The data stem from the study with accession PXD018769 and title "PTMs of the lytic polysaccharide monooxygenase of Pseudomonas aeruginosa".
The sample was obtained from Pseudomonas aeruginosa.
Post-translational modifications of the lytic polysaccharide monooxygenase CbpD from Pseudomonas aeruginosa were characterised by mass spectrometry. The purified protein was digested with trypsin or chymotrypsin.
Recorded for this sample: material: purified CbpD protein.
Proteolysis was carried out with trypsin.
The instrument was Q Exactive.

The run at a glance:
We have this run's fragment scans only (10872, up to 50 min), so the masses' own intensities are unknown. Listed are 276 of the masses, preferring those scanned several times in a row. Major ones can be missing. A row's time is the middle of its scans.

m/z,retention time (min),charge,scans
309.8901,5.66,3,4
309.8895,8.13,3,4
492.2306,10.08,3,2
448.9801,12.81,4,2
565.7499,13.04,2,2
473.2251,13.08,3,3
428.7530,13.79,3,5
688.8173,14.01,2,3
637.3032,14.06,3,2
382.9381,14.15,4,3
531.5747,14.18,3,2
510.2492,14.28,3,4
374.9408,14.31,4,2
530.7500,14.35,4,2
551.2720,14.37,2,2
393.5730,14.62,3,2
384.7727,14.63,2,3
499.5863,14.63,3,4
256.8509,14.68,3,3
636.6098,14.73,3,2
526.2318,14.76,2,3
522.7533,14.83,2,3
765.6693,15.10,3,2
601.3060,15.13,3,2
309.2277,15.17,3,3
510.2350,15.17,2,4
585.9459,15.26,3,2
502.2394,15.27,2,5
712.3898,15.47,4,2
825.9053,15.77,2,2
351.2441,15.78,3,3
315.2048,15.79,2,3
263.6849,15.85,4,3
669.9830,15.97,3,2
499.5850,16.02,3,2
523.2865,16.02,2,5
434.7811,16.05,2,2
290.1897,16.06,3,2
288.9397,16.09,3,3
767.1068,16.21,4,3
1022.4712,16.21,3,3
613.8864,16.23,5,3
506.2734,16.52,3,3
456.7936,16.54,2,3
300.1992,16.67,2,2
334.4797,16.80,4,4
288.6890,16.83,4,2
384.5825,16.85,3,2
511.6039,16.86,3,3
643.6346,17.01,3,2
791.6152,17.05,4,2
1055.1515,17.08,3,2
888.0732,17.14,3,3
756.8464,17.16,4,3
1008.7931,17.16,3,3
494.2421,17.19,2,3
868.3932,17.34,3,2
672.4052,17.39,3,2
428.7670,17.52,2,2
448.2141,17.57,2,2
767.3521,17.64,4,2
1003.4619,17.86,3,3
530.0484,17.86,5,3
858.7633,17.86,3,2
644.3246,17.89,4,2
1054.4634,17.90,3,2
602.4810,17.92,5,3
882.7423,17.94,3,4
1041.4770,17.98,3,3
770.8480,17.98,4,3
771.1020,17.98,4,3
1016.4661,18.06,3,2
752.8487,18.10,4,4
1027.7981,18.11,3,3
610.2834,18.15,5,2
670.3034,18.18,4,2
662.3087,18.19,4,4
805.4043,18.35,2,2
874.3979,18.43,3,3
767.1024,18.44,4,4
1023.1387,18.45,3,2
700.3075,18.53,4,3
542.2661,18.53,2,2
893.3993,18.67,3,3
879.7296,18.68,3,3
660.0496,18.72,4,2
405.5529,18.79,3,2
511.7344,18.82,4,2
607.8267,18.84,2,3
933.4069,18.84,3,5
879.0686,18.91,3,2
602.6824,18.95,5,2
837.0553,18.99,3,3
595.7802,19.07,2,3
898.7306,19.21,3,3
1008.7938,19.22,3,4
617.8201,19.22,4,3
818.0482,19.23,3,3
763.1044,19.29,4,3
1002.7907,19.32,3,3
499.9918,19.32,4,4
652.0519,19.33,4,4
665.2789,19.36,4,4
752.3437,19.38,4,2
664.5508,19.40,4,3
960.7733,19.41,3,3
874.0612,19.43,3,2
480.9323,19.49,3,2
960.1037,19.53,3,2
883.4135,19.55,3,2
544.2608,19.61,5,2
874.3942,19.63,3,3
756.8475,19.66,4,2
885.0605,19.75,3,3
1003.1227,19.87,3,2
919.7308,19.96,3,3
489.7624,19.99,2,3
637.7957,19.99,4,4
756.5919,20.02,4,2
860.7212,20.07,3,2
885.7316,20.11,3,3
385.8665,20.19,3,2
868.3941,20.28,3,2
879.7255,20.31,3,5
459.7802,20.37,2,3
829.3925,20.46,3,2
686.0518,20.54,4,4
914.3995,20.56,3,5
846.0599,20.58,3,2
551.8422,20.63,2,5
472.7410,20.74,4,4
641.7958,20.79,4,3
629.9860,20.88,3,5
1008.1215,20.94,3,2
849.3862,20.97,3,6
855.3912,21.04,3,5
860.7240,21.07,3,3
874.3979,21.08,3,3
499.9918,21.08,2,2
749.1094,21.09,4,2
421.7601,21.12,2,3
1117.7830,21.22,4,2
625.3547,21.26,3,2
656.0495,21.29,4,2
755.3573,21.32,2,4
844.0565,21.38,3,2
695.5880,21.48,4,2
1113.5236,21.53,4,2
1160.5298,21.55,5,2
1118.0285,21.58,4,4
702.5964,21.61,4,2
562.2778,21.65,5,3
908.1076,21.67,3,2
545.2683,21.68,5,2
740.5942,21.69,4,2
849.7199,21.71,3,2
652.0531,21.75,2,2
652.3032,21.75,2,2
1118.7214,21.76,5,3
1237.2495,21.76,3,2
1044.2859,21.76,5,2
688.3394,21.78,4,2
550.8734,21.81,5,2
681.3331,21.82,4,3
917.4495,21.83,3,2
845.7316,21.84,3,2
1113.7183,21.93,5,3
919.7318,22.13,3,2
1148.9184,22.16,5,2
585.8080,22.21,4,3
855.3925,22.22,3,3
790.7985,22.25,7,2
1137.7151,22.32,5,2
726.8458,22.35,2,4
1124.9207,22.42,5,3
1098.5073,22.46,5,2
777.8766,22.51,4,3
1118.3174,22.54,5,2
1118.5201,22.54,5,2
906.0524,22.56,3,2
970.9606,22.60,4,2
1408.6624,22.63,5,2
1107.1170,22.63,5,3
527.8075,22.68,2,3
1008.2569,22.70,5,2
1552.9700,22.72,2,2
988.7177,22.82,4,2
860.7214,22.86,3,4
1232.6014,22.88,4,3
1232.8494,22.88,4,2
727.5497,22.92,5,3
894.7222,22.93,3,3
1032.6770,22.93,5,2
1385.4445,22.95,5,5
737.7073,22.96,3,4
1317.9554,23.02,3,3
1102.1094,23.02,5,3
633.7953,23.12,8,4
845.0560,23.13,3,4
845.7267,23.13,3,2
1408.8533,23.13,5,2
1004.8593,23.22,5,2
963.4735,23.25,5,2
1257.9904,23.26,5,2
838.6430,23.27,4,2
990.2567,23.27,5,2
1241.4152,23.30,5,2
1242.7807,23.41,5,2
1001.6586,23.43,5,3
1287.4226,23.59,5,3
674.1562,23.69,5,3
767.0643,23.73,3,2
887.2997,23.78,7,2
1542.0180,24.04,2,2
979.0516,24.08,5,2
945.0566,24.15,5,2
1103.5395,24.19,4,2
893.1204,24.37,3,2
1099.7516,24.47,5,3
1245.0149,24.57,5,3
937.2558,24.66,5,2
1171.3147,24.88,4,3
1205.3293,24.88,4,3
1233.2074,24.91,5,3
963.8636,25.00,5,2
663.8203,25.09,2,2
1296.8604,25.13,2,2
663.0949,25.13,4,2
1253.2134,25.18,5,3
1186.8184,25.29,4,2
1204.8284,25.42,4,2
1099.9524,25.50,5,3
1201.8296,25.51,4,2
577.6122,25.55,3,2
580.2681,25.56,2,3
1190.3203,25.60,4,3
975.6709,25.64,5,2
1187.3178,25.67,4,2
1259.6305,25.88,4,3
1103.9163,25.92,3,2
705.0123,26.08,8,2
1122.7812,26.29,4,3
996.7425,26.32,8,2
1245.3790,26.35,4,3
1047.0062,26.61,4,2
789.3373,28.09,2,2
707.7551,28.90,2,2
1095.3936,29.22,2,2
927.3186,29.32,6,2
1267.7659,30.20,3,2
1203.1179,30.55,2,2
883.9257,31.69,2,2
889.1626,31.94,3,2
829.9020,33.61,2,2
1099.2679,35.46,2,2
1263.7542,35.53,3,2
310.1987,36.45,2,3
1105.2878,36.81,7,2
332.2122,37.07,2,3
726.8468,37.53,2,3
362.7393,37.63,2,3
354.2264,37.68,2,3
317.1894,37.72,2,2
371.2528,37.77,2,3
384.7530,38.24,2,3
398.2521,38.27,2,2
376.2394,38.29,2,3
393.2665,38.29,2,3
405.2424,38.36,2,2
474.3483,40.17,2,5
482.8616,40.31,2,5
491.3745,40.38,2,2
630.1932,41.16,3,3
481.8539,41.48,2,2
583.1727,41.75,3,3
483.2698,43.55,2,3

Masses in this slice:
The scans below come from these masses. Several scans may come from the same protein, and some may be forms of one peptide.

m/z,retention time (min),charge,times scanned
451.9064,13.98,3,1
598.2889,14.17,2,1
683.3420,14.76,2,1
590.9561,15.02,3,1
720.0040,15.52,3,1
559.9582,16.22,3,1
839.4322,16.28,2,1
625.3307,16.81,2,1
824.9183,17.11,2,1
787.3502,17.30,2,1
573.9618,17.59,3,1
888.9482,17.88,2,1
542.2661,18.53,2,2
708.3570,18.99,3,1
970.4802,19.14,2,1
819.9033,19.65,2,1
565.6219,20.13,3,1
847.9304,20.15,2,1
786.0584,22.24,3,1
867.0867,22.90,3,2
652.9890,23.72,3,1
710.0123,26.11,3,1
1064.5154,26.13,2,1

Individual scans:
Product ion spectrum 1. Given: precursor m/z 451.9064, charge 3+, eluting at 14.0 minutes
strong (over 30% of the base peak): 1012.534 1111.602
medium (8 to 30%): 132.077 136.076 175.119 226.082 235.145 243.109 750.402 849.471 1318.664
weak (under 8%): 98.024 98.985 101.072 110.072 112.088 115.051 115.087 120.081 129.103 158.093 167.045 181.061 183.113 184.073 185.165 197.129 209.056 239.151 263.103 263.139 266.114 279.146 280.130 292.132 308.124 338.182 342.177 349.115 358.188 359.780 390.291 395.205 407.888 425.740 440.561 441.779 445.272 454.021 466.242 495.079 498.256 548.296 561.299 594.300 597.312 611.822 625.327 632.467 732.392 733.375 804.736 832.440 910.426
Peak labels: y1 +R at 175.12 | y2 +Y at 338.18 | y3 +G at 395.21 | y4 +A at 466.24 | y5 +Q at 594.30 | y6 +R at 750.40 | y7 +V at 849.47 | y8 +Y at 1012.53 | y9 +V at 1111.60 | b2 +NQ at 243.11 | b3 +V at 342.18 | y1-NH3 at 158.09 | y6-NH3 at 733.38 | y7-NH3 at 832.44 | y8-NH3++ at 498.26 | y10-NH3++ at 611.82 | b2-NH3 at 226.08 | int(VY-CO) at 235.15 | int(VY) at 263.14 | int(AGY) at 292.13 | Q immonium at 101.07 | R-NH3 immonium at 112.09 | Y immonium at 136.08
Ranked matches:
1) NQVYVRQAGYR - very high
Source protein: Chitin-binding protein CbpD (cbpD, Q9I589) (or a close relative)

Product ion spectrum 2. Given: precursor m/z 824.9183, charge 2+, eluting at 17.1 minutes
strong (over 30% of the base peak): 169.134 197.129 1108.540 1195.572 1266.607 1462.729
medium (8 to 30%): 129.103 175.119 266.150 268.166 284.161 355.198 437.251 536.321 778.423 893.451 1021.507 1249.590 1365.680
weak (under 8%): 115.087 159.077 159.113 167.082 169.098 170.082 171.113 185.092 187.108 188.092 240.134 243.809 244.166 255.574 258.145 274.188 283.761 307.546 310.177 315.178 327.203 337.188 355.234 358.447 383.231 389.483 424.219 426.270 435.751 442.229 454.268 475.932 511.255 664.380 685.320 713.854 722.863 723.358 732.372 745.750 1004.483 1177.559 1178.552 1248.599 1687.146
Peak labels: y1 +R at 175.12 | y2 +V at 274.19 | y3 +Y at 437.25 | y4 +V at 536.32 | y5 +Q at 664.38 | y6 +N at 778.42 | y7 +D at 893.45 | y8 +Q at 1021.51 | y8++ at 511.26 | y9 +S at 1108.54 | y10 +S at 1195.57 | y11 +A at 1266.61 | y12 +V at 1365.68 | y13 +P at 1462.73 | b2 +VS at 187.11 | b3 +P at 284.16 | b4 +V at 383.23 | b5 +A at 454.27 | y8-NH3 at 1004.48 | y10-H2O at 1177.56 | y10-NH3 at 1178.55 | y11-H2O at 1248.60 | y11-NH3 at 1249.59 | y13-H2O++ at 722.86 | y13-NH3++ at 723.36 | b2-H2O at 169.10 | b3-H2O at 266.15 | a2 at 159.11 | a4 at 355.23 | a5 at 426.27 | int(AS) at 159.08 | int(SP-H2O) at 167.08 | int(PV-CO) at 169.13 | int(VA) at 171.11 | int(SP) at 185.09 | int(PV) at 197.13 | int(VAS-H2O) at 240.13 | int(VAS) at 258.15 | int(PVA) at 268.17 | int(SPVA) at 355.20 | int(PVASS) at 442.23
Ranked matches:
1) VSPVASSQDNQVYVR - very high
Source protein: Chitin-binding protein CbpD (cbpD, Q9I589) (or a close relative)

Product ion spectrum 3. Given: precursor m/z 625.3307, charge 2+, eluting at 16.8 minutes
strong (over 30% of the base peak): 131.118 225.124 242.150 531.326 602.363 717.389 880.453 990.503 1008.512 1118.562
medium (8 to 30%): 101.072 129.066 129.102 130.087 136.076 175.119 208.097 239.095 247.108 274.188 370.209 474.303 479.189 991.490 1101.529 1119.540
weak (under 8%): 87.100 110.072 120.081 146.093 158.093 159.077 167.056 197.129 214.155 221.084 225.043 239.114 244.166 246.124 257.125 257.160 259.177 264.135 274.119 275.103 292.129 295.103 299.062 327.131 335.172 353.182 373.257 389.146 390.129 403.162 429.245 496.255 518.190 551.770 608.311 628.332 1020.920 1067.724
Peak labels: y1 +R at 175.12 | y2 +V at 274.19 | y3 +V at 373.26 | y4 +T at 474.30 | y5 +G at 531.33 | y6 +A at 602.36 | y7 +D at 717.39 | y8 +Y at 880.45 | y9 +Q at 1008.51 | b2 +LQ at 242.15 | b3 +Q at 370.21 | y1-NH3 at 158.09 | y2-NH3 at 257.16 | y9-H2O at 990.50 | y9-NH3 at 991.49 | y10-H2O at 1118.56 | y10-NH3 at 1119.54 | b2-NH3 at 225.12 | b3-NH3 at 353.18 | a2 at 214.16 | int(AG) at 129.07 | int(GT) at 159.08 | int(QQ) at 257.13 | int(QY-CO) at 264.14 | int(QY) at 292.13 | Q immonium at 101.07 | Y immonium at 136.08
Ranked matches:
1) LQQYDAGTVVR - very high
Source protein: Chitin-binding protein CbpD (cbpD, Q9I589) (or a close relative)

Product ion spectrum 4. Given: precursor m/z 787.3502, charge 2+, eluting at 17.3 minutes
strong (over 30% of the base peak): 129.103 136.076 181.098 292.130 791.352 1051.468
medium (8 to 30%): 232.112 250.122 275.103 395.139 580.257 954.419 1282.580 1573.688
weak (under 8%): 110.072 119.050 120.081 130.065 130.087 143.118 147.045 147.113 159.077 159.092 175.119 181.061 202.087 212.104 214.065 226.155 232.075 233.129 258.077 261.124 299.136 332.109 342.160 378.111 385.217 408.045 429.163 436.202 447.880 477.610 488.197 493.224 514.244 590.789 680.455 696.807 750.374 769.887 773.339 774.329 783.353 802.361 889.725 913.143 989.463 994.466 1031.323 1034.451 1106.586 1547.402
Peak labels: y1 +K at 147.11 | y2 +C at 250.12 | y3 +W at 436.20 | y4 +G at 493.22 | y5 +S at 580.26 | y7 +PN at 791.35 | y8 +Y at 954.42 | y9 +P at 1051.47 | y11 +CK at 1282.58 | b2 +YQ at 292.13 | b3 +C at 395.14 | b6 +KPY at 783.35 | y1-H2O at 129.10 | y1-NH3 at 130.09 | y2-H2O at 232.11 | y7-H2O at 773.34 | y7-NH3 at 774.33 | y9-NH3 at 1034.45 | y12-H2O++ at 696.81 | b2-NH3 at 275.10 | b3-NH3 at 378.11 | p at 1573.69 | int(PN) at 212.10 | int(KP) at 226.16 | int(QC) at 232.08 | int(PY-CO) at 233.13 | int(PY) at 261.12 | int(PNS) at 299.14 | Y immonium at 136.08 | W immonium at 159.09
Ranked matches:
1) YQCKPYPNSGWCK - very high
Source protein: Chitin-binding protein CbpD (cbpD, Q9I589) (or a close relative)

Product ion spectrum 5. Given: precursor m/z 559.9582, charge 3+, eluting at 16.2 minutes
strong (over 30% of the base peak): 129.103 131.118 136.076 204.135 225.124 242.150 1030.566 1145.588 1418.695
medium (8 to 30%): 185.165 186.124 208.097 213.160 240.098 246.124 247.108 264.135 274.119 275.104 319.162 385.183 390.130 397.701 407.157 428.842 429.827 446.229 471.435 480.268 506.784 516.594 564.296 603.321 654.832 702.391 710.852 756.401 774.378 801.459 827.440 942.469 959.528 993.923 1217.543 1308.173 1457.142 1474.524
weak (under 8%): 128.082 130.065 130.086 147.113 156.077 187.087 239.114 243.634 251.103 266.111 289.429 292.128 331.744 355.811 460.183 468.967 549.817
Relative to scan 3, the neutral mass is about 428.21 Da heavier. Shared peaks include that scan's b2. Moved by the same mass: scan 3's y1 to 603.32 (y6 here), y2 to 702.39 (y7 here), y3 to 801.46 (y8 here), y5 to 959.53 (y10 here), y6 to 1030.57 (y11 here).
Peak labels: y1 +K at 147.11 | y2 +G at 204.14 | y3 +D at 319.16 | y6 +RGA at 603.32 | y7 +V at 702.39 | y8 +V at 801.46 | y10 +GT at 959.53 | y10++ at 480.27 | y11 +A at 1030.57 | y12 +D at 1145.59 | y13++ +Y at 654.83 | b2 +LQ at 242.15 | y1-H2O at 129.10 | y1-NH3 at 130.09 | y2-H2O at 186.12 | y4-NH3++ at 187.09 | y11-H2O++ at 506.78 | y12-H2O++ at 564.30 | y14-H2O at 1418.70 | y15-NH3++ at 774.38 | b2-NH3 at 225.12 | int(QY-CO) at 264.14 | int(QY) at 292.13 | int(QYD) at 407.16 | Y immonium at 136.08
Ranked matches:
1) LQQYDAGTVVRGADGK - very high
Source protein: Chitin-binding protein CbpD (cbpD, Q9I589) (or a close relative)

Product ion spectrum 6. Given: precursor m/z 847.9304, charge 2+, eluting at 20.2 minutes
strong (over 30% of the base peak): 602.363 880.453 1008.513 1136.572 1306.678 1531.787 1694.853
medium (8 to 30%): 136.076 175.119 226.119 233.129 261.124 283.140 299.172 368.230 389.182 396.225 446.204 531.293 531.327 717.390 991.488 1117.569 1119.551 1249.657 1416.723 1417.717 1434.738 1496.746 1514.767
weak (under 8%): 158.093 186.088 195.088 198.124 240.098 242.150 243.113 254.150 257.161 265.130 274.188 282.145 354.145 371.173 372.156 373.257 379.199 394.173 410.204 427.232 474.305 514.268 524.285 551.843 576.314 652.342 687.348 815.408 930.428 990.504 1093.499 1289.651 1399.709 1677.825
Against scan 3, the neutral mass is about 445.20 Da heavier. The peaks in common include that scan's y2, y3, y4, y5, y6, y7, y8 and y9. Moved by the same mass: that scan's b2 to 687.35 (b6 here), b3 to 815.41 (b7 here).
Peak labels: y1 +R at 175.12 | y2 +V at 274.19 | y3 +V at 373.26 | y4 +T at 474.31 | y5 +G at 531.33 | y6 +A at 602.36 | y7 +D at 717.39 | y8 +Y at 880.45 | y9 +Q at 1008.51 | y10 +Q at 1136.57 | y11 +L at 1249.66 | y12 +G at 1306.68 | y13 +Q at 1434.74 | y14 +P at 1531.79 | b2 +YP at 261.12 | b3 +Q at 389.18 | b4 +G at 446.20 | b6 +LQ at 687.35 | b7 +Q at 815.41 | b9 +YD at 1093.50 | y1-NH3 at 158.09 | y2-NH3 at 257.16 | y9-H2O at 990.50 | y9-NH3 at 991.49 | y10-NH3 at 1119.55 | y12-NH3 at 1289.65 | y13-H2O at 1416.72 | y13-NH3 at 1417.72 | y14-NH3 at 1514.77 | b2-H2O at 243.11 | b3-H2O at 371.17 | b3-NH3 at 372.16 | a2 at 233.13 | p at 1694.85 | int(QG) at 186.09 | int(PQ-CO) at 198.12 | int(PQ) at 226.12 | int(LQ) at 242.15 | int(PQG) at 283.14 | int(QGL) at 299.17 | int(PQGL) at 396.23 | int(QGLQ) at 427.23 | int(PQGLQ) at 524.29 | int(PQGLQQ) at 652.34 | Y immonium at 136.08
Ranked matches:
1) YPQGLQQYDAGTVVR - very high
Source protein: Chitin-binding protein CbpD (cbpD, Q9I589) (or a close relative)

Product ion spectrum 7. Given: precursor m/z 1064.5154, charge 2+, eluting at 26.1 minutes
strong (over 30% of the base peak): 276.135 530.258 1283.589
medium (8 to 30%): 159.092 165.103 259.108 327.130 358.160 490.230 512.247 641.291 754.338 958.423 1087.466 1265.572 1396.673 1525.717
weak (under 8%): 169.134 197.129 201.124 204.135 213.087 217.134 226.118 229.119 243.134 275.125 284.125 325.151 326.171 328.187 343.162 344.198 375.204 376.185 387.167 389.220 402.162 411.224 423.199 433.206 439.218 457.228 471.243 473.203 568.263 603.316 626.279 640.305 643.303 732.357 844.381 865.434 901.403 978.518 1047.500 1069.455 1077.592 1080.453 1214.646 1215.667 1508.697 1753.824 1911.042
Peak labels: y2 +GK at 204.14 | y4 +GD at 376.19 | y5 +G at 433.21 | y6 +P at 530.26 | y9 +GEQ at 844.38 | y10 +G at 901.40 | y11 +G at 958.42 | y12 +E at 1087.47 | y14 +PV at 1283.59 | y15 +L at 1396.67 | y16 +E at 1525.72 | y18 +DI at 1753.82 | b2 +FQ at 276.14 | b3 +V at 375.20 | b4 +D at 490.23 | b5 +I at 603.32 | b6 +E at 732.36 | y6-H2O at 512.25 | y7-H2O at 640.31 | y7-NH3 at 641.29 | y12-H2O at 1069.46 | y14-H2O at 1265.57 | y16-NH3 at 1508.70 | b2-NH3 at 259.11 | b4-NH3 at 473.20 | int(PV-CO) at 169.13 | int(PV) at 197.13 | int(DI-CO) at 201.12 | int(QP) at 226.12 | int(DI) at 229.12 | int(IE) at 243.13 | int(PVE) at 326.17 | int(PGGD) at 327.13 | int(VDI) at 328.19 | int(QVD) at 343.16 | int(DIE) at 358.16 | int(VDIE) at 457.23 | int(DIEL) at 471.24
Ranked matches:
1) FQVDIELPVEGGGEQPGGDGK - very high
Source protein: Chitin-binding protein CbpD (cbpD, Q9I589) (or a close relative)

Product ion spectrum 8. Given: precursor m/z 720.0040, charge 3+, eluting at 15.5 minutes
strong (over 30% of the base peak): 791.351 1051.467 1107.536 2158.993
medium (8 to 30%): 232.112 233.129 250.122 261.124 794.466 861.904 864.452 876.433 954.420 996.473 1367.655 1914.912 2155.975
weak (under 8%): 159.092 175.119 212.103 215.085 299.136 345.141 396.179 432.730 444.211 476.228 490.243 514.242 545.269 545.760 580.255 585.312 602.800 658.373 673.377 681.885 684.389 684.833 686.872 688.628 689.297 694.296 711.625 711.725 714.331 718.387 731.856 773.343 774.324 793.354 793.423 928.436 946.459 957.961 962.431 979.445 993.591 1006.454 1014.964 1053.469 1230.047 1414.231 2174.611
Against scan 4, the neutral mass is about 584.30 Da heavier. Recurring here: that scan's y2, y5, y7, y8 and y9. Shifted by that mass: that scan's b2 to 876.43 (b8 here), b3 to 979.45 (b9 here), b6 to 1367.66 (b12 here).
Peak labels: y2 +CK at 250.12 | y5 +SGW at 580.26 | y6 +N at 694.30 | y7 +P at 791.35 | y7++ at 396.18 | y8 +Y at 954.42 | y9 +P at 1051.47 | y16 at 1914.91 | y16++ at 957.96 | b6 at 585.31 | b8 +YQ at 876.43 | b9 +C at 979.45 | b10 +K at 1107.54 | b11++ +P at 602.80 | b12 +Y at 1367.66 | b16++ at 861.90 | b18++ +WC at 1006.45 | y2-H2O at 232.11 | y7-H2O at 773.34 | y7-NH3 at 774.32 | b10-H2O++ at 545.27 | b10-NH3++ at 545.76 | p-NH3+++ at 714.33 | int(PN) at 212.10 | int(PY-CO) at 233.13 | int(PY) at 261.12 | int(PNS) at 299.14 | W immonium at 159.09
Ranked matches:
1) GADGKRYQCKPYPNSGWCK - very high
Source protein: Chitin-binding protein CbpD (cbpD, Q9I589) (or a close relative)

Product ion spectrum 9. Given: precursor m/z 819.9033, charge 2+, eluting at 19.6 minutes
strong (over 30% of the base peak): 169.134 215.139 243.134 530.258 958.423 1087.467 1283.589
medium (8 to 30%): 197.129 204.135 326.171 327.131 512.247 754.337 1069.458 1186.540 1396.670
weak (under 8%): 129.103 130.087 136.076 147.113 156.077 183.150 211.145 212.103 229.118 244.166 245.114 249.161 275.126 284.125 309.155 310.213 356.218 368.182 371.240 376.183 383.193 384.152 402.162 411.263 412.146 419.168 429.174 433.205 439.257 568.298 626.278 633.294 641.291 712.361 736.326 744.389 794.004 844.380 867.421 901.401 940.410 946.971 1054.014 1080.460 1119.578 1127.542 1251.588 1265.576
Against scan 7, this peptide measures about 489.22 Da lighter. Shared peaks include that scan's y5, y6, y9, y10, y11, y12, y14 and y15. Moved by the same mass: scan 7's b6 to 243.13 (b2 here).
Peak labels: y1 +K at 147.11 | y2 +G at 204.14 | y4 +GD at 376.18 | y5 +G at 433.21 | y6 +P at 530.26 | y9 +GEQ at 844.38 | y10 +G at 901.40 | y11 +G at 958.42 | y12 +E at 1087.47 | y13 +V at 1186.54 | y14 +P at 1283.59 | y15 +L at 1396.67 | b2 +IE at 243.13 | b3 +L at 356.22 | y1-H2O at 129.10 | y1-NH3 at 130.09 | y6-H2O at 512.25 | y7-NH3 at 641.29 | y11-H2O at 940.41 | y12-H2O at 1069.46 | y14-H2O at 1265.58 | y14-H2O++ at 633.29 | a2 at 215.14 | int(PV-CO) at 169.13 | int(LP-CO) at 183.15 | int(PV) at 197.13 | int(LP) at 211.15 | int(PGG) at 212.10 | int(VE) at 229.12 | int(LPV) at 310.21 | int(PVE) at 326.17 | int(PGGD) at 327.13 | int(PVEG) at 383.19 | int(PGGDG) at 384.15 | int(ELPV) at 439.26
Ranked matches:
1) IELPVEGGGEQPGGDGK - very high
Source protein: Chitin-binding protein CbpD (cbpD, Q9I589) (or a close relative)

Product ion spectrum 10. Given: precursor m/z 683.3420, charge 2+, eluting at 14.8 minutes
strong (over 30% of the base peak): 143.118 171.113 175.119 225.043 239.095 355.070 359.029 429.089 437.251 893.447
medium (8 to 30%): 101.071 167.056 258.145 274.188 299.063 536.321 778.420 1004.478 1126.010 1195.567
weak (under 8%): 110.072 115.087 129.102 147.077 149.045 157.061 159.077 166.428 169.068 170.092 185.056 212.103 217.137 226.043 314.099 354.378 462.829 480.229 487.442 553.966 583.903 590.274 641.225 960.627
Against scan 2, the neutral mass is about 283.15 Da lighter. Recurring here: that scan's y1, y2, y3, y4, y6, y7 and y10. Moved by the same mass: scan 2's b5 to 171.11 (b2 here).
Peak labels: y1 +R at 175.12 | y2 +V at 274.19 | y3 +Y at 437.25 | y4 +V at 536.32 | y6 +NQ at 778.42 | y7 +D at 893.45 | y10 +SSQ at 1195.57 | b2 +VA at 171.11 | b3 +S at 258.15 | y8-NH3 at 1004.48 | a2 at 143.12 | int(AS) at 159.08 | Q immonium at 101.07
Ranked matches:
1) VASSQDNQVYVR - very high
Source protein: Chitin-binding protein CbpD (cbpD, Q9I589) (or a close relative)

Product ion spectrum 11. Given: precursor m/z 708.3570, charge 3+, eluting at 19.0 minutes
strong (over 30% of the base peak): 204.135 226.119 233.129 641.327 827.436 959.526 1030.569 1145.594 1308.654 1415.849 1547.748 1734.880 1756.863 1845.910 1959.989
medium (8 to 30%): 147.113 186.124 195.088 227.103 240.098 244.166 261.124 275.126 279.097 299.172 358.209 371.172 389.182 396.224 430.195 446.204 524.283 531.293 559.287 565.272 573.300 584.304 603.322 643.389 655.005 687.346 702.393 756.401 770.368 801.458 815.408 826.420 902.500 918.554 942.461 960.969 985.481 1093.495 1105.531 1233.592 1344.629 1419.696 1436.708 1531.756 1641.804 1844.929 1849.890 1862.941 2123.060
Compared with scan 6, the neutral mass is about 428.20 Da heavier. Recurring here: that scan's b2, b3, b4, b6, b7 and b9. Moved by the same mass: that scan's y1 to 603.32 (y6 here), y2 to 702.39 (y7 here), y3 to 801.46 (y8 here), y4 to 902.50 (y9 here), y5 to 959.53 (y10 here).
Peak labels: y1 +K at 147.11 | y2 +G at 204.14 | y6 at 603.32 | y7 +V at 702.39 | y8 +V at 801.46 | y9 +T at 902.50 | y10 +G at 959.53 | y11 +A at 1030.57 | y12 +D at 1145.59 | y12++ at 573.30 | y13 +Y at 1308.65 | y14 +Q at 1436.71 | y17 +GLQ at 1734.88 | y18 +Q at 1862.94 | y19 +P at 1959.99 | b2 +YP at 261.12 | b3 +Q at 389.18 | b4 +G at 446.20 | b5 +L at 559.29 | b6 +Q at 687.35 | b7 +Q at 815.41 | b9 +YD at 1093.50 | y2-H2O at 186.12 | y5-NH3 at 430.20 | y14-NH3 at 1419.70 | y15-NH3 at 1547.75 | y18-H2O at 1844.93 | y18-NH3 at 1845.91 | b3-H2O at 371.17 | a2 at 233.13 | a5 at 531.29 | p at 2123.06 | int(PQ) at 226.12 | int(YD) at 279.10 | int(QGL) at 299.17 | int(PQGL) at 396.22 | int(PQGLQ) at 524.28
Ranked matches:
1) YPQGLQQYDAGTVVRGADGK - very high
Source protein: Chitin-binding protein CbpD (cbpD, Q9I589) (or a close relative)

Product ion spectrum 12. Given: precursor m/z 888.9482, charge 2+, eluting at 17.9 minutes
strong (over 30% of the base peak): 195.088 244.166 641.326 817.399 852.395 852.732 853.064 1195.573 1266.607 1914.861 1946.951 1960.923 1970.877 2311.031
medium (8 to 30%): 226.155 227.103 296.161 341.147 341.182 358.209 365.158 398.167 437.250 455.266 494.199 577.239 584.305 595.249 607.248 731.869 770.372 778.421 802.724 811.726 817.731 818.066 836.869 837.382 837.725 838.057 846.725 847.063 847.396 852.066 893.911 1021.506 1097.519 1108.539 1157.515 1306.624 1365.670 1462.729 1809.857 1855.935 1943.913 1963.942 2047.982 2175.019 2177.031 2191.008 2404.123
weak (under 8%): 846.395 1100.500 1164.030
Compared with scan 2, the neutral mass is about 128.06 Da heavier. The peaks in common include scan 2's y3, y6, y8, y9, y10, y11, y12 and y13.
Peak labels: y3 +YVR at 437.25 | y6 +NQV at 778.42 | y8 +QD at 1021.51 | y9 +S at 1108.54 | y10 +S at 1195.57 | y11 +A at 1266.61 | y12 +V at 1365.67 | y13 +P at 1462.73 | y13++ at 731.87
Ranked matches:
1) GAVSPVASSQDNQVYVR - high
Source protein: Chitin-binding protein CbpD (cbpD, Q9I589) (or a close relative)

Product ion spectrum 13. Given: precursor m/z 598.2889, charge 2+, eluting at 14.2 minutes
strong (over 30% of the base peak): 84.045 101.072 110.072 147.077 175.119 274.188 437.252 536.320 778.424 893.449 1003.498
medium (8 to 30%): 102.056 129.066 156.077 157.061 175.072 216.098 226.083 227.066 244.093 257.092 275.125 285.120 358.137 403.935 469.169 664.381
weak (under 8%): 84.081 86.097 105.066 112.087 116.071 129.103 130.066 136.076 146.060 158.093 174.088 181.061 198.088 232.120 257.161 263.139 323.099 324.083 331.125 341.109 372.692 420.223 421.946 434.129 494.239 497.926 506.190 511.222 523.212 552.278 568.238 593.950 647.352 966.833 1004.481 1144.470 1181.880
Against scan 10, the neutral mass is about 170.11 Da lighter. The peaks in common include scan 10's y1, y2, y3, y4, y6 and y7.
Peak labels: y1 +R at 175.12 | y2 +V at 274.19 | y3 +Y at 437.25 | y4 +V at 536.32 | y5 +Q at 664.38 | y6 +N at 778.42 | y7 +D at 893.45 | b2 +SS at 175.07 | y1-NH3 at 158.09 | y2-NH3 at 257.16 | y3-NH3 at 420.22 | y5-NH3 at 647.35 | y8-H2O at 1003.50 | y8-NH3 at 1004.48 | b2-H2O at 157.06 | b3-H2O at 285.12 | a2 at 147.08 | int(SQ-H2O) at 198.09 | int(SQ) at 216.10 | int(QD) at 244.09 | int(VY) at 263.14 | int(SQD) at 331.13 | int(QDN) at 358.14 | Q-NH3 immonium at 84.05 | Q immonium at 101.07 | R-NH3 immonium at 112.09 | Y immonium at 136.08
Ranked matches:
1) SSQDNQVYVR - very high
Source protein: Chitin-binding protein CbpD (cbpD, Q9I589) (or a close relative)

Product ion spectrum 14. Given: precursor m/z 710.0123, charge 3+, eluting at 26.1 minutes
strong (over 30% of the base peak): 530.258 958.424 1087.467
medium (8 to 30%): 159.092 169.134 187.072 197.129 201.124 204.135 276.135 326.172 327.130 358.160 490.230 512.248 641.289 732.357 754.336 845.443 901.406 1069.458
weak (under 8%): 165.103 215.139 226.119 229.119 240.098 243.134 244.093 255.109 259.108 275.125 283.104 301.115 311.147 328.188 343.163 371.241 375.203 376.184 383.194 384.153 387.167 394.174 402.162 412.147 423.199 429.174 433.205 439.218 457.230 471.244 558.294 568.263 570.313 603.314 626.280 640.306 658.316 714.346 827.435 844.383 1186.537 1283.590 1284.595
Same neutral mass as scan 7, at another charge and at about the same time. Recurring here: scan 7's y4, y5, y6, y9, y10, y11, y12 and y14.
Peak labels: y2 +GK at 204.14 | y4 +GD at 376.18 | y5 +G at 433.21 | y6 +P at 530.26 | y7 +Q at 658.32 | y9 +GE at 844.38 | y10 +G at 901.41 | y11 +G at 958.42 | y12 +E at 1087.47 | y13 +V at 1186.54 | y14 +P at 1283.59 | b2 +FQ at 276.14 | b3 +V at 375.20 | b4 +D at 490.23 | b5 +I at 603.31 | b6 +E at 732.36 | b7 +L at 845.44 | y6-H2O at 512.25 | y7-H2O at 640.31 | y7-NH3 at 641.29 | y12-H2O at 1069.46 | b2-NH3 at 259.11 | b6-H2O at 714.35 | b7-H2O at 827.44 | int(PV-CO) at 169.13 | int(EG) at 187.07 | int(PV) at 197.13 | int(DI-CO) at 201.12 | int(IE-CO) at 215.14 | int(QP) at 226.12 | int(DI) at 229.12 | int(IE) at 243.13 | int(EGG) at 244.09 | int(EGGG) at 301.12 | int(PVE) at 326.17 | int(PGGD) at 327.13 | int(VDI) at 328.19 | int(QVD) at 343.16 | int(DIE) at 358.16 | int(PVEG) at 383.19 | int(PGGDG) at 384.15 | int(VDIE) at 457.23 | int(DIEL) at 471.24
Ranked matches:
1) FQVDIELPVEGGGEQPGGDGK - very high
Source protein: Chitin-binding protein CbpD (cbpD, Q9I589) (or a close relative)

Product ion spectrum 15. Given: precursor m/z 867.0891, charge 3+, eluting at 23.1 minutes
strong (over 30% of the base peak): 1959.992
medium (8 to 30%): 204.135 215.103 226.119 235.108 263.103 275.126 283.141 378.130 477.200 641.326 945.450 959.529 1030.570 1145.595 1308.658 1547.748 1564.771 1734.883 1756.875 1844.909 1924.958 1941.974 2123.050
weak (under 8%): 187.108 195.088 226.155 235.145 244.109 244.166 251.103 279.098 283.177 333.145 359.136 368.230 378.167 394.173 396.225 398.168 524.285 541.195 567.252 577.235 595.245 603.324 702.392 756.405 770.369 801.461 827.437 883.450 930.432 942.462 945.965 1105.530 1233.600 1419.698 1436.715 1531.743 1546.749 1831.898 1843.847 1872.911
Relative to scan 11, the neutral mass is about 476.20 Da heavier. The peaks in common include scan 11's y8, y10, y11, y12, y13, y14, y17 and y19.
Peak labels: y2 +GK at 204.14 | y6 at 603.32 | y7 +V at 702.39 | y8 +V at 801.46 | y10 +GT at 959.53 | y11 +A at 1030.57 | y12 +D at 1145.60 | y13 +Y at 1308.66 | y14 +Q at 1436.72 | y15 +Q at 1564.77 | y17 +GL at 1734.88 | y19 +PQ at 1959.99 | y20 +Y at 2123.05 | b2 +VD at 215.10 | b4 +FD at 477.20 | b20++ at 1105.53 | y14-NH3 at 1419.70 | y15-NH3 at 1547.75 | y19-H2O at 1941.97 | a2 at 187.11 | int(PQ) at 226.12 | int(DF-CO) at 235.11 | int(DY-CO) at 251.10 | int(DF) at 263.10 | int(DY) at 279.10 | int(PQG) at 283.14 | int(DFD) at 378.13 | int(PQGL) at 396.23 | int(PQGLQ) at 524.29 | int(DFDY) at 541.20
Ranked matches:
1) VDFDYPQGLQQYDAGTVVRGADGK - very high
Source protein: Chitin-binding protein CbpD (cbpD, Q9I589) (or a close relative)

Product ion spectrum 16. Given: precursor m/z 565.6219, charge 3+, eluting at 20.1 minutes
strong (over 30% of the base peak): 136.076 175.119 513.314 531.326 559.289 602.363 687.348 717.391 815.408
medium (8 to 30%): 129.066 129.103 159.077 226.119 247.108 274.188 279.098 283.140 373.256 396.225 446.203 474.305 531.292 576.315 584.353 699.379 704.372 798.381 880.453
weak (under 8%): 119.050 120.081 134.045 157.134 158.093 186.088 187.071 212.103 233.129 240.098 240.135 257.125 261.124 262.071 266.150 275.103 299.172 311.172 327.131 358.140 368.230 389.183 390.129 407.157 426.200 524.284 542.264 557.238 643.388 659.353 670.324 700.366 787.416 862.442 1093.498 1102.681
The same neutral mass as scan 6, at another charge and at about the same time. The peaks in common include that scan's y1, y2, y3, y4, y5, y6, y7 and y8.
Peak labels: y1 +R at 175.12 | y2 +V at 274.19 | y3 +V at 373.26 | y4 +T at 474.31 | y5 +G at 531.33 | y6 +A at 602.36 | y7 +D at 717.39 | y8 +Y at 880.45 | b2 +YP at 261.12 | b3 +Q at 389.18 | b4 +G at 446.20 | b5 +L at 559.29 | b6 +Q at 687.35 | b7 +Q at 815.41 | b9 +YD at 1093.50 | y1-NH3 at 158.09 | y5-H2O at 513.31 | y6-H2O at 584.35 | y7-H2O at 699.38 | y7-NH3 at 700.37 | y8-H2O at 862.44 | b5-NH3 at 542.26 | b6-NH3 at 670.32 | b7-NH3 at 798.38 | a2 at 233.13 | a5 at 531.29 | a6 at 659.35 | a7 at 787.42 | int(AG) at 129.07 | int(GT) at 159.08 | int(QG) at 186.09 | int(DA) at 187.07 | int(PQ) at 226.12 | int(QQ) at 257.13 | int(YD) at 279.10 | int(PQG) at 283.14 | int(QGL) at 299.17 | int(PQGL) at 396.23 | int(QYD) at 407.16 | int(PQGLQ) at 524.28 | Y immonium at 136.08
Ranked matches:
1) YPQGLQQYDAGTVVR - very high
Source protein: Chitin-binding protein CbpD (cbpD, Q9I589) (or a close relative)

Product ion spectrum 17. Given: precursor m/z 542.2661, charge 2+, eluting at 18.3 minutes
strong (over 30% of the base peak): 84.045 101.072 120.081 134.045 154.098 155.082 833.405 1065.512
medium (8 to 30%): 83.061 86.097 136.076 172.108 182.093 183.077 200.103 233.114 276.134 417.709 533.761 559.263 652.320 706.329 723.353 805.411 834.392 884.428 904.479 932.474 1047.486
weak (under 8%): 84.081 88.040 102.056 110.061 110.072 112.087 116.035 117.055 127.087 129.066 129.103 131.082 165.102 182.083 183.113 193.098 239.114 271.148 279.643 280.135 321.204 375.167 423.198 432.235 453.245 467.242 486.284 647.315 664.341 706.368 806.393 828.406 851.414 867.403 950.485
Peak labels: y1 +D at 134.05 | y2 +V at 233.11 | y5 +RFQ at 664.34 | y7 +GY at 884.43 | b2 +QA at 200.10 | b6 at 723.35 | b7 +Q at 851.41 | b8 +V at 950.49 | y1-H2O at 116.04 | y5-NH3 at 647.32 | y7-NH3 at 867.40 | b2-H2O at 182.09 | b2-NH3 at 183.08 | b3-H2O at 239.11 | b5-NH3 at 559.26 | b5-H2O++ at 279.64 | b5-NH3++ at 280.14 | b6-NH3 at 706.33 | b7-H2O at 833.41 | b7-NH3 at 834.39 | b8-H2O at 932.47 | a1 at 101.07 | a2 at 172.11 | int(AG) at 129.07 | int(FQ) at 276.13 | int(RFQ) at 432.24 | int(YRF) at 467.24 | Q-NH3 immonium at 84.05 | D immonium at 88.04 | R-NH3 immonium at 112.09 | F immonium at 120.08 | Y immonium at 136.08
Ranked matches:
1) QAGYRFQVD - very high
Source protein: Chitin-binding protein CbpD (cbpD, Q9I589) (or a close relative)

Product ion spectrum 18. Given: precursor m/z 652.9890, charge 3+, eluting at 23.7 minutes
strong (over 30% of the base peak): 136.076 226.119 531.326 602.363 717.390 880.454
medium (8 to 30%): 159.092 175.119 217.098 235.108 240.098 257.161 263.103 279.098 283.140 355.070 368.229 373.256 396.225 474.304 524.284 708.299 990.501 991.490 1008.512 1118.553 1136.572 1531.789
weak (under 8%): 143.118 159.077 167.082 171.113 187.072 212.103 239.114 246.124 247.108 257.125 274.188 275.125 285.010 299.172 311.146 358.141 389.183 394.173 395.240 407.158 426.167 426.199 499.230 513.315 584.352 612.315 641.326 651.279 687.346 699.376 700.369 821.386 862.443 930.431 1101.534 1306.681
Compared with scan 6, this peptide measures about 262.10 Da heavier. The peaks in common include that scan's y5, y6, y7, y8, y9, y10, y12 and y14. Shifted by that mass: scan 6's b3 to 651.28 (b5 here), b4 to 708.30 (b6 here).
Peak labels: y1 +R at 175.12 | y2 +V at 274.19 | y3 +V at 373.26 | y4 +T at 474.30 | y5 +G at 531.33 | y6 +A at 602.36 | y7 +D at 717.39 | y8 +Y at 880.45 | y9 +Q at 1008.51 | y10 +Q at 1136.57 | y12 +GL at 1306.68 | y14 +PQ at 1531.79 | b2 +FD at 263.10 | b3 +Y at 426.17 | b5 +PQ at 651.28 | b6 +G at 708.30 | b7 +L at 821.39 | y2-NH3 at 257.16 | y5-H2O at 513.32 | y6-H2O at 584.35 | y7-H2O at 699.38 | y7-NH3 at 700.37 | y8-H2O at 862.44 | y9-H2O at 990.50 | y9-NH3 at 991.49 | y10-H2O at 1118.55 | a2 at 235.11 | int(GL-CO) at 143.12 | int(GT) at 159.08 | int(GL) at 171.11 | int(DA) at 187.07 | int(PQ) at 226.12 | int(QQ) at 257.13 | int(DY) at 279.10 | int(PQG) at 283.14 | int(QGL) at 299.17 | int(YPQ) at 389.18 | int(PQGL) at 396.23 | int(QYD) at 407.16 | int(PQGLQ) at 524.28 | Y immonium at 136.08
Ranked matches:
1) FDYPQGLQQYDAGTVVR - very high
Source protein: Chitin-binding protein CbpD (cbpD, Q9I589) (or a close relative)

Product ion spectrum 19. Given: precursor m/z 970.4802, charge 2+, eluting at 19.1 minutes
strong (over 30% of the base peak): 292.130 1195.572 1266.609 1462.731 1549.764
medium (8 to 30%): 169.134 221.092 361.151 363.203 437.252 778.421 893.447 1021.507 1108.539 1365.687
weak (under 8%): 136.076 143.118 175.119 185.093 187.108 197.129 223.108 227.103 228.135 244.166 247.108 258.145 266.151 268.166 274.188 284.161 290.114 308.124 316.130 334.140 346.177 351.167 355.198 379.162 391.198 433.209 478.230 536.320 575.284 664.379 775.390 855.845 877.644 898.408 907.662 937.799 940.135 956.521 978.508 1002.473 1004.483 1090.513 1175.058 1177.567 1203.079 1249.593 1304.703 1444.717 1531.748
Against scan 12, this peptide measures about 163.06 Da heavier. Shared peaks include that scan's y3, y6, y8, y9, y10, y11, y12 and y13.
Peak labels: y1 +R at 175.12 | y2 +V at 274.19 | y3 +Y at 437.25 | y4 +V at 536.32 | y5 +Q at 664.38 | y6 +N at 778.42 | y7 +D at 893.45 | y8 +Q at 1021.51 | y9 +S at 1108.54 | y10 +S at 1195.57 | y11 +A at 1266.61 | y12 +V at 1365.69 | y13 +P at 1462.73 | y14 +S at 1549.76 | y14++ at 775.39 | b2 +YG at 221.09 | b3 +A at 292.13 | b4 +V at 391.20 | b5 +S at 478.23 | b6 +P at 575.28 | y8-NH3 at 1004.48 | y10-H2O at 1177.57 | y11-NH3 at 1249.59 | y13-H2O at 1444.72 | y14-H2O at 1531.75 | a4 at 363.20 | int(PV-CO) at 169.13 | int(SP) at 185.09 | int(VS) at 187.11 | int(PV) at 197.13 | int(QV) at 228.14 | int(AVS) at 258.15 | int(VSP-H2O) at 266.15 | int(PVA) at 268.17 | int(VSP) at 284.16 | int(AVSP) at 355.20 | Y immonium at 136.08
Ranked matches:
1) YGAVSPVASSQDNQVYVR - very high
Source protein: Chitin-binding protein CbpD (cbpD, Q9I589) (or a close relative)

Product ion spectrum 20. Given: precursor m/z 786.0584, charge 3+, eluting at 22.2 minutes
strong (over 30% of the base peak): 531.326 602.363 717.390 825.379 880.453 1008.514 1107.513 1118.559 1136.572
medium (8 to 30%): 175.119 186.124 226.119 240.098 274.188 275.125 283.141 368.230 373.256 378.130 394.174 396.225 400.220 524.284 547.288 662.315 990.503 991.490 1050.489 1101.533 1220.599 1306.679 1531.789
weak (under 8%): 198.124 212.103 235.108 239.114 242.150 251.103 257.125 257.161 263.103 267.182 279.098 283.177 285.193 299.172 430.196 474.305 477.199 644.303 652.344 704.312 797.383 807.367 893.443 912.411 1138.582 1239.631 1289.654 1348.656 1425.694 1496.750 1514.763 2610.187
Against scan 18, this peptide measures about 399.21 Da heavier. Shared peaks include that scan's y5, y6, y7, y8, y9, y10, y12 and y14. Shifted by that mass: that scan's b2 to 662.32 (b6 here), b3 to 825.38 (b7 here), b5 to 1050.49 (b9 here), b6 to 1107.51 (b10 here), b7 to 1220.60 (b11 here).
Peak labels: y1 +R at 175.12 | y2 +V at 274.19 | y3 +V at 373.26 | y4 +T at 474.31 | y5 +G at 531.33 | y6 +A at 602.36 | y7 +D at 717.39 | y8 +Y at 880.45 | y9 +Q at 1008.51 | y10 +Q at 1136.57 | y12 +GL at 1306.68 | y14 +PQ at 1531.79 | b2 +GK at 186.12 | b3 +V at 285.19 | b4 +D at 400.22 | b5 +F at 547.29 | b6 +D at 662.32 | b7 +Y at 825.38 | b9 +PQ at 1050.49 | b10 +G at 1107.51 | b11 +L at 1220.60 | b12 +Q at 1348.66 | y2-NH3 at 257.16 | y9-H2O at 990.50 | y9-NH3 at 991.49 | y10-H2O at 1118.56 | y12-NH3 at 1289.65 | y14-NH3 at 1514.76 | b3-H2O at 267.18 | b6-H2O at 644.30 | b7-H2O at 807.37 | a7 at 797.38 | int(PQ-CO) at 198.12 | int(PQ) at 226.12 | int(DF-CO) at 235.11 | int(LQ) at 242.15 | int(DY-CO) at 251.10 | int(QQ) at 257.13 | int(DF) at 263.10 | int(DY) at 279.10 | int(PQG) at 283.14 | int(QGL) at 299.17 | int(DFD) at 378.13 | int(PQGL) at 396.23 | int(VDFD) at 477.20 | int(PQGLQ) at 524.28 | int(PQGLQQ) at 652.34
Ranked matches:
1) GKVDFDYPQGLQQYDAGTVVR - very high
Source protein: Chitin-binding protein CbpD (cbpD, Q9I589) (or a close relative)

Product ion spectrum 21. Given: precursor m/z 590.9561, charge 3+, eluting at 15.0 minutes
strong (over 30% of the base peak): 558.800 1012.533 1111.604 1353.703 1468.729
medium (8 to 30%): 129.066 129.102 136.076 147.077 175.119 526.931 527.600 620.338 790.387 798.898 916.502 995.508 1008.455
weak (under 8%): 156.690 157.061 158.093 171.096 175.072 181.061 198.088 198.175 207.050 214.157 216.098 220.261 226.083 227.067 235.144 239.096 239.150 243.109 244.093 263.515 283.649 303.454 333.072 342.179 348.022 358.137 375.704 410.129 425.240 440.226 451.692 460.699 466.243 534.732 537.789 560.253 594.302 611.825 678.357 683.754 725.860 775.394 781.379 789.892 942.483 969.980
Compared with scan 1, the neutral mass is about 417.15 Da heavier. Recurring here: that scan's y1, y4, y5, y8 and y9.
Peak labels: y1 +R at 175.12 | y4 +AGY at 466.24 | y5 +Q at 594.30 | y6++ +R at 375.70 | y7++ +V at 425.24 | y8 +Y at 1012.53 | y9 +V at 1111.60 | y10++ +Q at 620.34 | y11 +N at 1353.70 | y12 +D at 1468.73 | y13++ +Q at 798.90 | b2 +SS at 175.07 | y1-NH3 at 158.09 | y8-NH3 at 995.51 | y10-NH3++ at 611.83 | y12-H2O++ at 725.86 | y13-H2O++ at 789.89 | y13-NH3++ at 790.39 | b2-H2O at 157.06 | a2 at 147.08 | int(AG) at 129.07 | int(SQ-H2O) at 198.09 | int(SQ) at 216.10 | int(NQ) at 243.11 | int(QD) at 244.09 | int(NQV) at 342.18 | int(QDN) at 358.14 | Y immonium at 136.08
Ranked matches:
1) SSQDNQVYVRQAGYR - very high
Source protein: Chitin-binding protein CbpD (cbpD, Q9I589) (or a close relative)

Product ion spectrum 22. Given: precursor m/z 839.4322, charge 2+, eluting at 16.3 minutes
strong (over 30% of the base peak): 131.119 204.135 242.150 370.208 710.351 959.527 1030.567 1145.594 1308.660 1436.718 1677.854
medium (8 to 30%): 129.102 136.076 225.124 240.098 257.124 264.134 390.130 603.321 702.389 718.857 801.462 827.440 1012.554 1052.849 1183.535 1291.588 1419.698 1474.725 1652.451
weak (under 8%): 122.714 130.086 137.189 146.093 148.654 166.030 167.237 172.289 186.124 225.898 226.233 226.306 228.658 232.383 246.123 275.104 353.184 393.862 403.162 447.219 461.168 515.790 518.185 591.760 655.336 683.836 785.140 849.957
The same neutral mass as scan 5, in a different charge state and at about the same time. Shared peaks include that scan's b2, y2, y6, y7, y8, y10, y11 and y12.
Peak labels: y2 +GK at 204.14 | y5 +GAD at 447.22 | y6 +R at 603.32 | y7 +V at 702.39 | y8 +V at 801.46 | y10 +GT at 959.53 | y11 +A at 1030.57 | y11++ at 515.79 | y12 +D at 1145.59 | y13 +Y at 1308.66 | y14 +Q at 1436.72 | y14++ at 718.86 | b2 +LQ at 242.15 | b3 +Q at 370.21 | b14 at 1474.73 | y1-H2O at 129.10 | y1-NH3 at 130.09 | y2-H2O at 186.12 | y11-H2O at 1012.55 | y14-NH3 at 1419.70 | y14-NH3++ at 710.35 | b2-NH3 at 225.12 | b3-NH3 at 353.18 | p at 1677.85 | int(QQ) at 257.12 | Y immonium at 136.08
Ranked matches:
1) LQQYDAGTVVRGADGK - very high
Source protein: Chitin-binding protein CbpD (cbpD, Q9I589) (or a close relative)

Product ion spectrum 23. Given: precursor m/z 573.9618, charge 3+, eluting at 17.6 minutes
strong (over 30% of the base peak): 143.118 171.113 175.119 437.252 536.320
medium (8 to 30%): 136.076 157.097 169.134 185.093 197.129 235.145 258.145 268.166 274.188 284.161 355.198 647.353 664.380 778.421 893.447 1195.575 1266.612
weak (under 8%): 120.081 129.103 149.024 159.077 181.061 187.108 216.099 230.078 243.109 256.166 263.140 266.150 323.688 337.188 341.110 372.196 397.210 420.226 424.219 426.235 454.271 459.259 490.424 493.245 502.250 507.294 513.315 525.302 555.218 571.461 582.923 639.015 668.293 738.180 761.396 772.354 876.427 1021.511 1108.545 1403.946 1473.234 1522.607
Relative to scan 12, this peptide measures about 57.02 Da lighter. Shared peaks include that scan's y3, y6, y8, y9, y10 and y11.
Peak labels: y1 +R at 175.12 | y2 +V at 274.19 | y3 +Y at 437.25 | y4 +V at 536.32 | y5 +Q at 664.38 | y6 +N at 778.42 | y7 +D at 893.45 | y8 +Q at 1021.51 | y9 +S at 1108.55 | y10 +S at 1195.58 | y11 +A at 1266.61 | b2 +AV at 171.11 | b3 +S at 258.15 | b4 +P at 355.20 | b5 +V at 454.27 | b6 +A at 525.30 | y3-NH3 at 420.23 | y5-NH3 at 647.35 | y6-NH3 at 761.40 | y7-NH3 at 876.43 | y8-H2O++ at 502.25 | b4-H2O at 337.19 | b6-H2O at 507.29 | a2 at 143.12 | int(SP-CO) at 157.10 | int(AS) at 159.08 | int(PV-CO) at 169.13 | int(SP) at 185.09 | int(VS) at 187.11 | int(PV) at 197.13 | int(SQ) at 216.10 | int(DN) at 230.08 | int(VY-CO) at 235.15 | int(NQ) at 243.11 | int(VY) at 263.14 | int(VSP-H2O) at 266.15 | int(PVA) at 268.17 | int(VSP) at 284.16 | Y immonium at 136.08
Ranked matches:
1) AVSPVASSQDNQVYVR - very high
Source protein: Chitin-binding protein CbpD (cbpD, Q9I589) (or a close relative)

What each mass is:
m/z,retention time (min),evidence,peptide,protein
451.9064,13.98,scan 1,NQVYVRQAGYR,cbpD (or a close relative)
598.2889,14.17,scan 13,SSQDNQVYVR,cbpD (or a close relative)
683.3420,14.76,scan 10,VASSQDNQVYVR,cbpD (or a close relative)
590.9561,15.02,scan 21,SSQDNQVYVRQAGYR,cbpD (or a close relative)
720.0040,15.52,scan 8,GADGKRYQCKPYPNSGWCK,cbpD (or a close relative)
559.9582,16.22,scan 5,LQQYDAGTVVRGADGK,cbpD (or a close relative)
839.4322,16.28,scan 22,LQQYDAGTVVRGADGK,cbpD (or a close relative)
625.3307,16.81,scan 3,LQQYDAGTVVR,cbpD (or a close relative)
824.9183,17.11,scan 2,VSPVASSQDNQVYVR,cbpD (or a close relative)
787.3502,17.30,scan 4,YQCKPYPNSGWCK,cbpD (or a close relative)
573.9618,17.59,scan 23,AVSPVASSQDNQVYVR,cbpD (or a close relative)
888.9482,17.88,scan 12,GAVSPVASSQDNQVYVR,cbpD (or a close relative)
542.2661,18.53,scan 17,QAGYRFQVD,cbpD (or a close relative)
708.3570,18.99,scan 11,YPQGLQQYDAGTVVRGADGK,cbpD (or a close relative)
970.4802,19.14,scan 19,YGAVSPVASSQDNQVYVR,cbpD (or a close relative)
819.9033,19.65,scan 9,IELPVEGGGEQPGGDGK,cbpD (or a close relative)
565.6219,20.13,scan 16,YPQGLQQYDAGTVVR,cbpD (or a close relative)
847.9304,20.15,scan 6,YPQGLQQYDAGTVVR,cbpD (or a close relative)
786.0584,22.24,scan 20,GKVDFDYPQGLQQYDAGTVVR,cbpD (or a close relative)
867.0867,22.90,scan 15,VDFDYPQGLQQYDAGTVVRGADGK,cbpD (or a close relative)
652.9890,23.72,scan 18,FDYPQGLQQYDAGTVVR,cbpD (or a close relative)
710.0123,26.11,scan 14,FQVDIELPVEGGGEQPGGDGK,cbpD (or a close relative)
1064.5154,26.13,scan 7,FQVDIELPVEGGGEQPGGDGK,cbpD (or a close relative)

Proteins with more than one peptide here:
- Scans 1, 2, 3, 4, 5, 6, 7, 8, 9, 10, 11, 12, 13, 14, 15, 16, 17, 18, 19, 20, 21, 22 and 23: 20 peptides of Chitin-binding protein CbpD (cbpD, Q9I589). These scans cover residues 287-368 of its 389 residues. Each could also come from a close relative.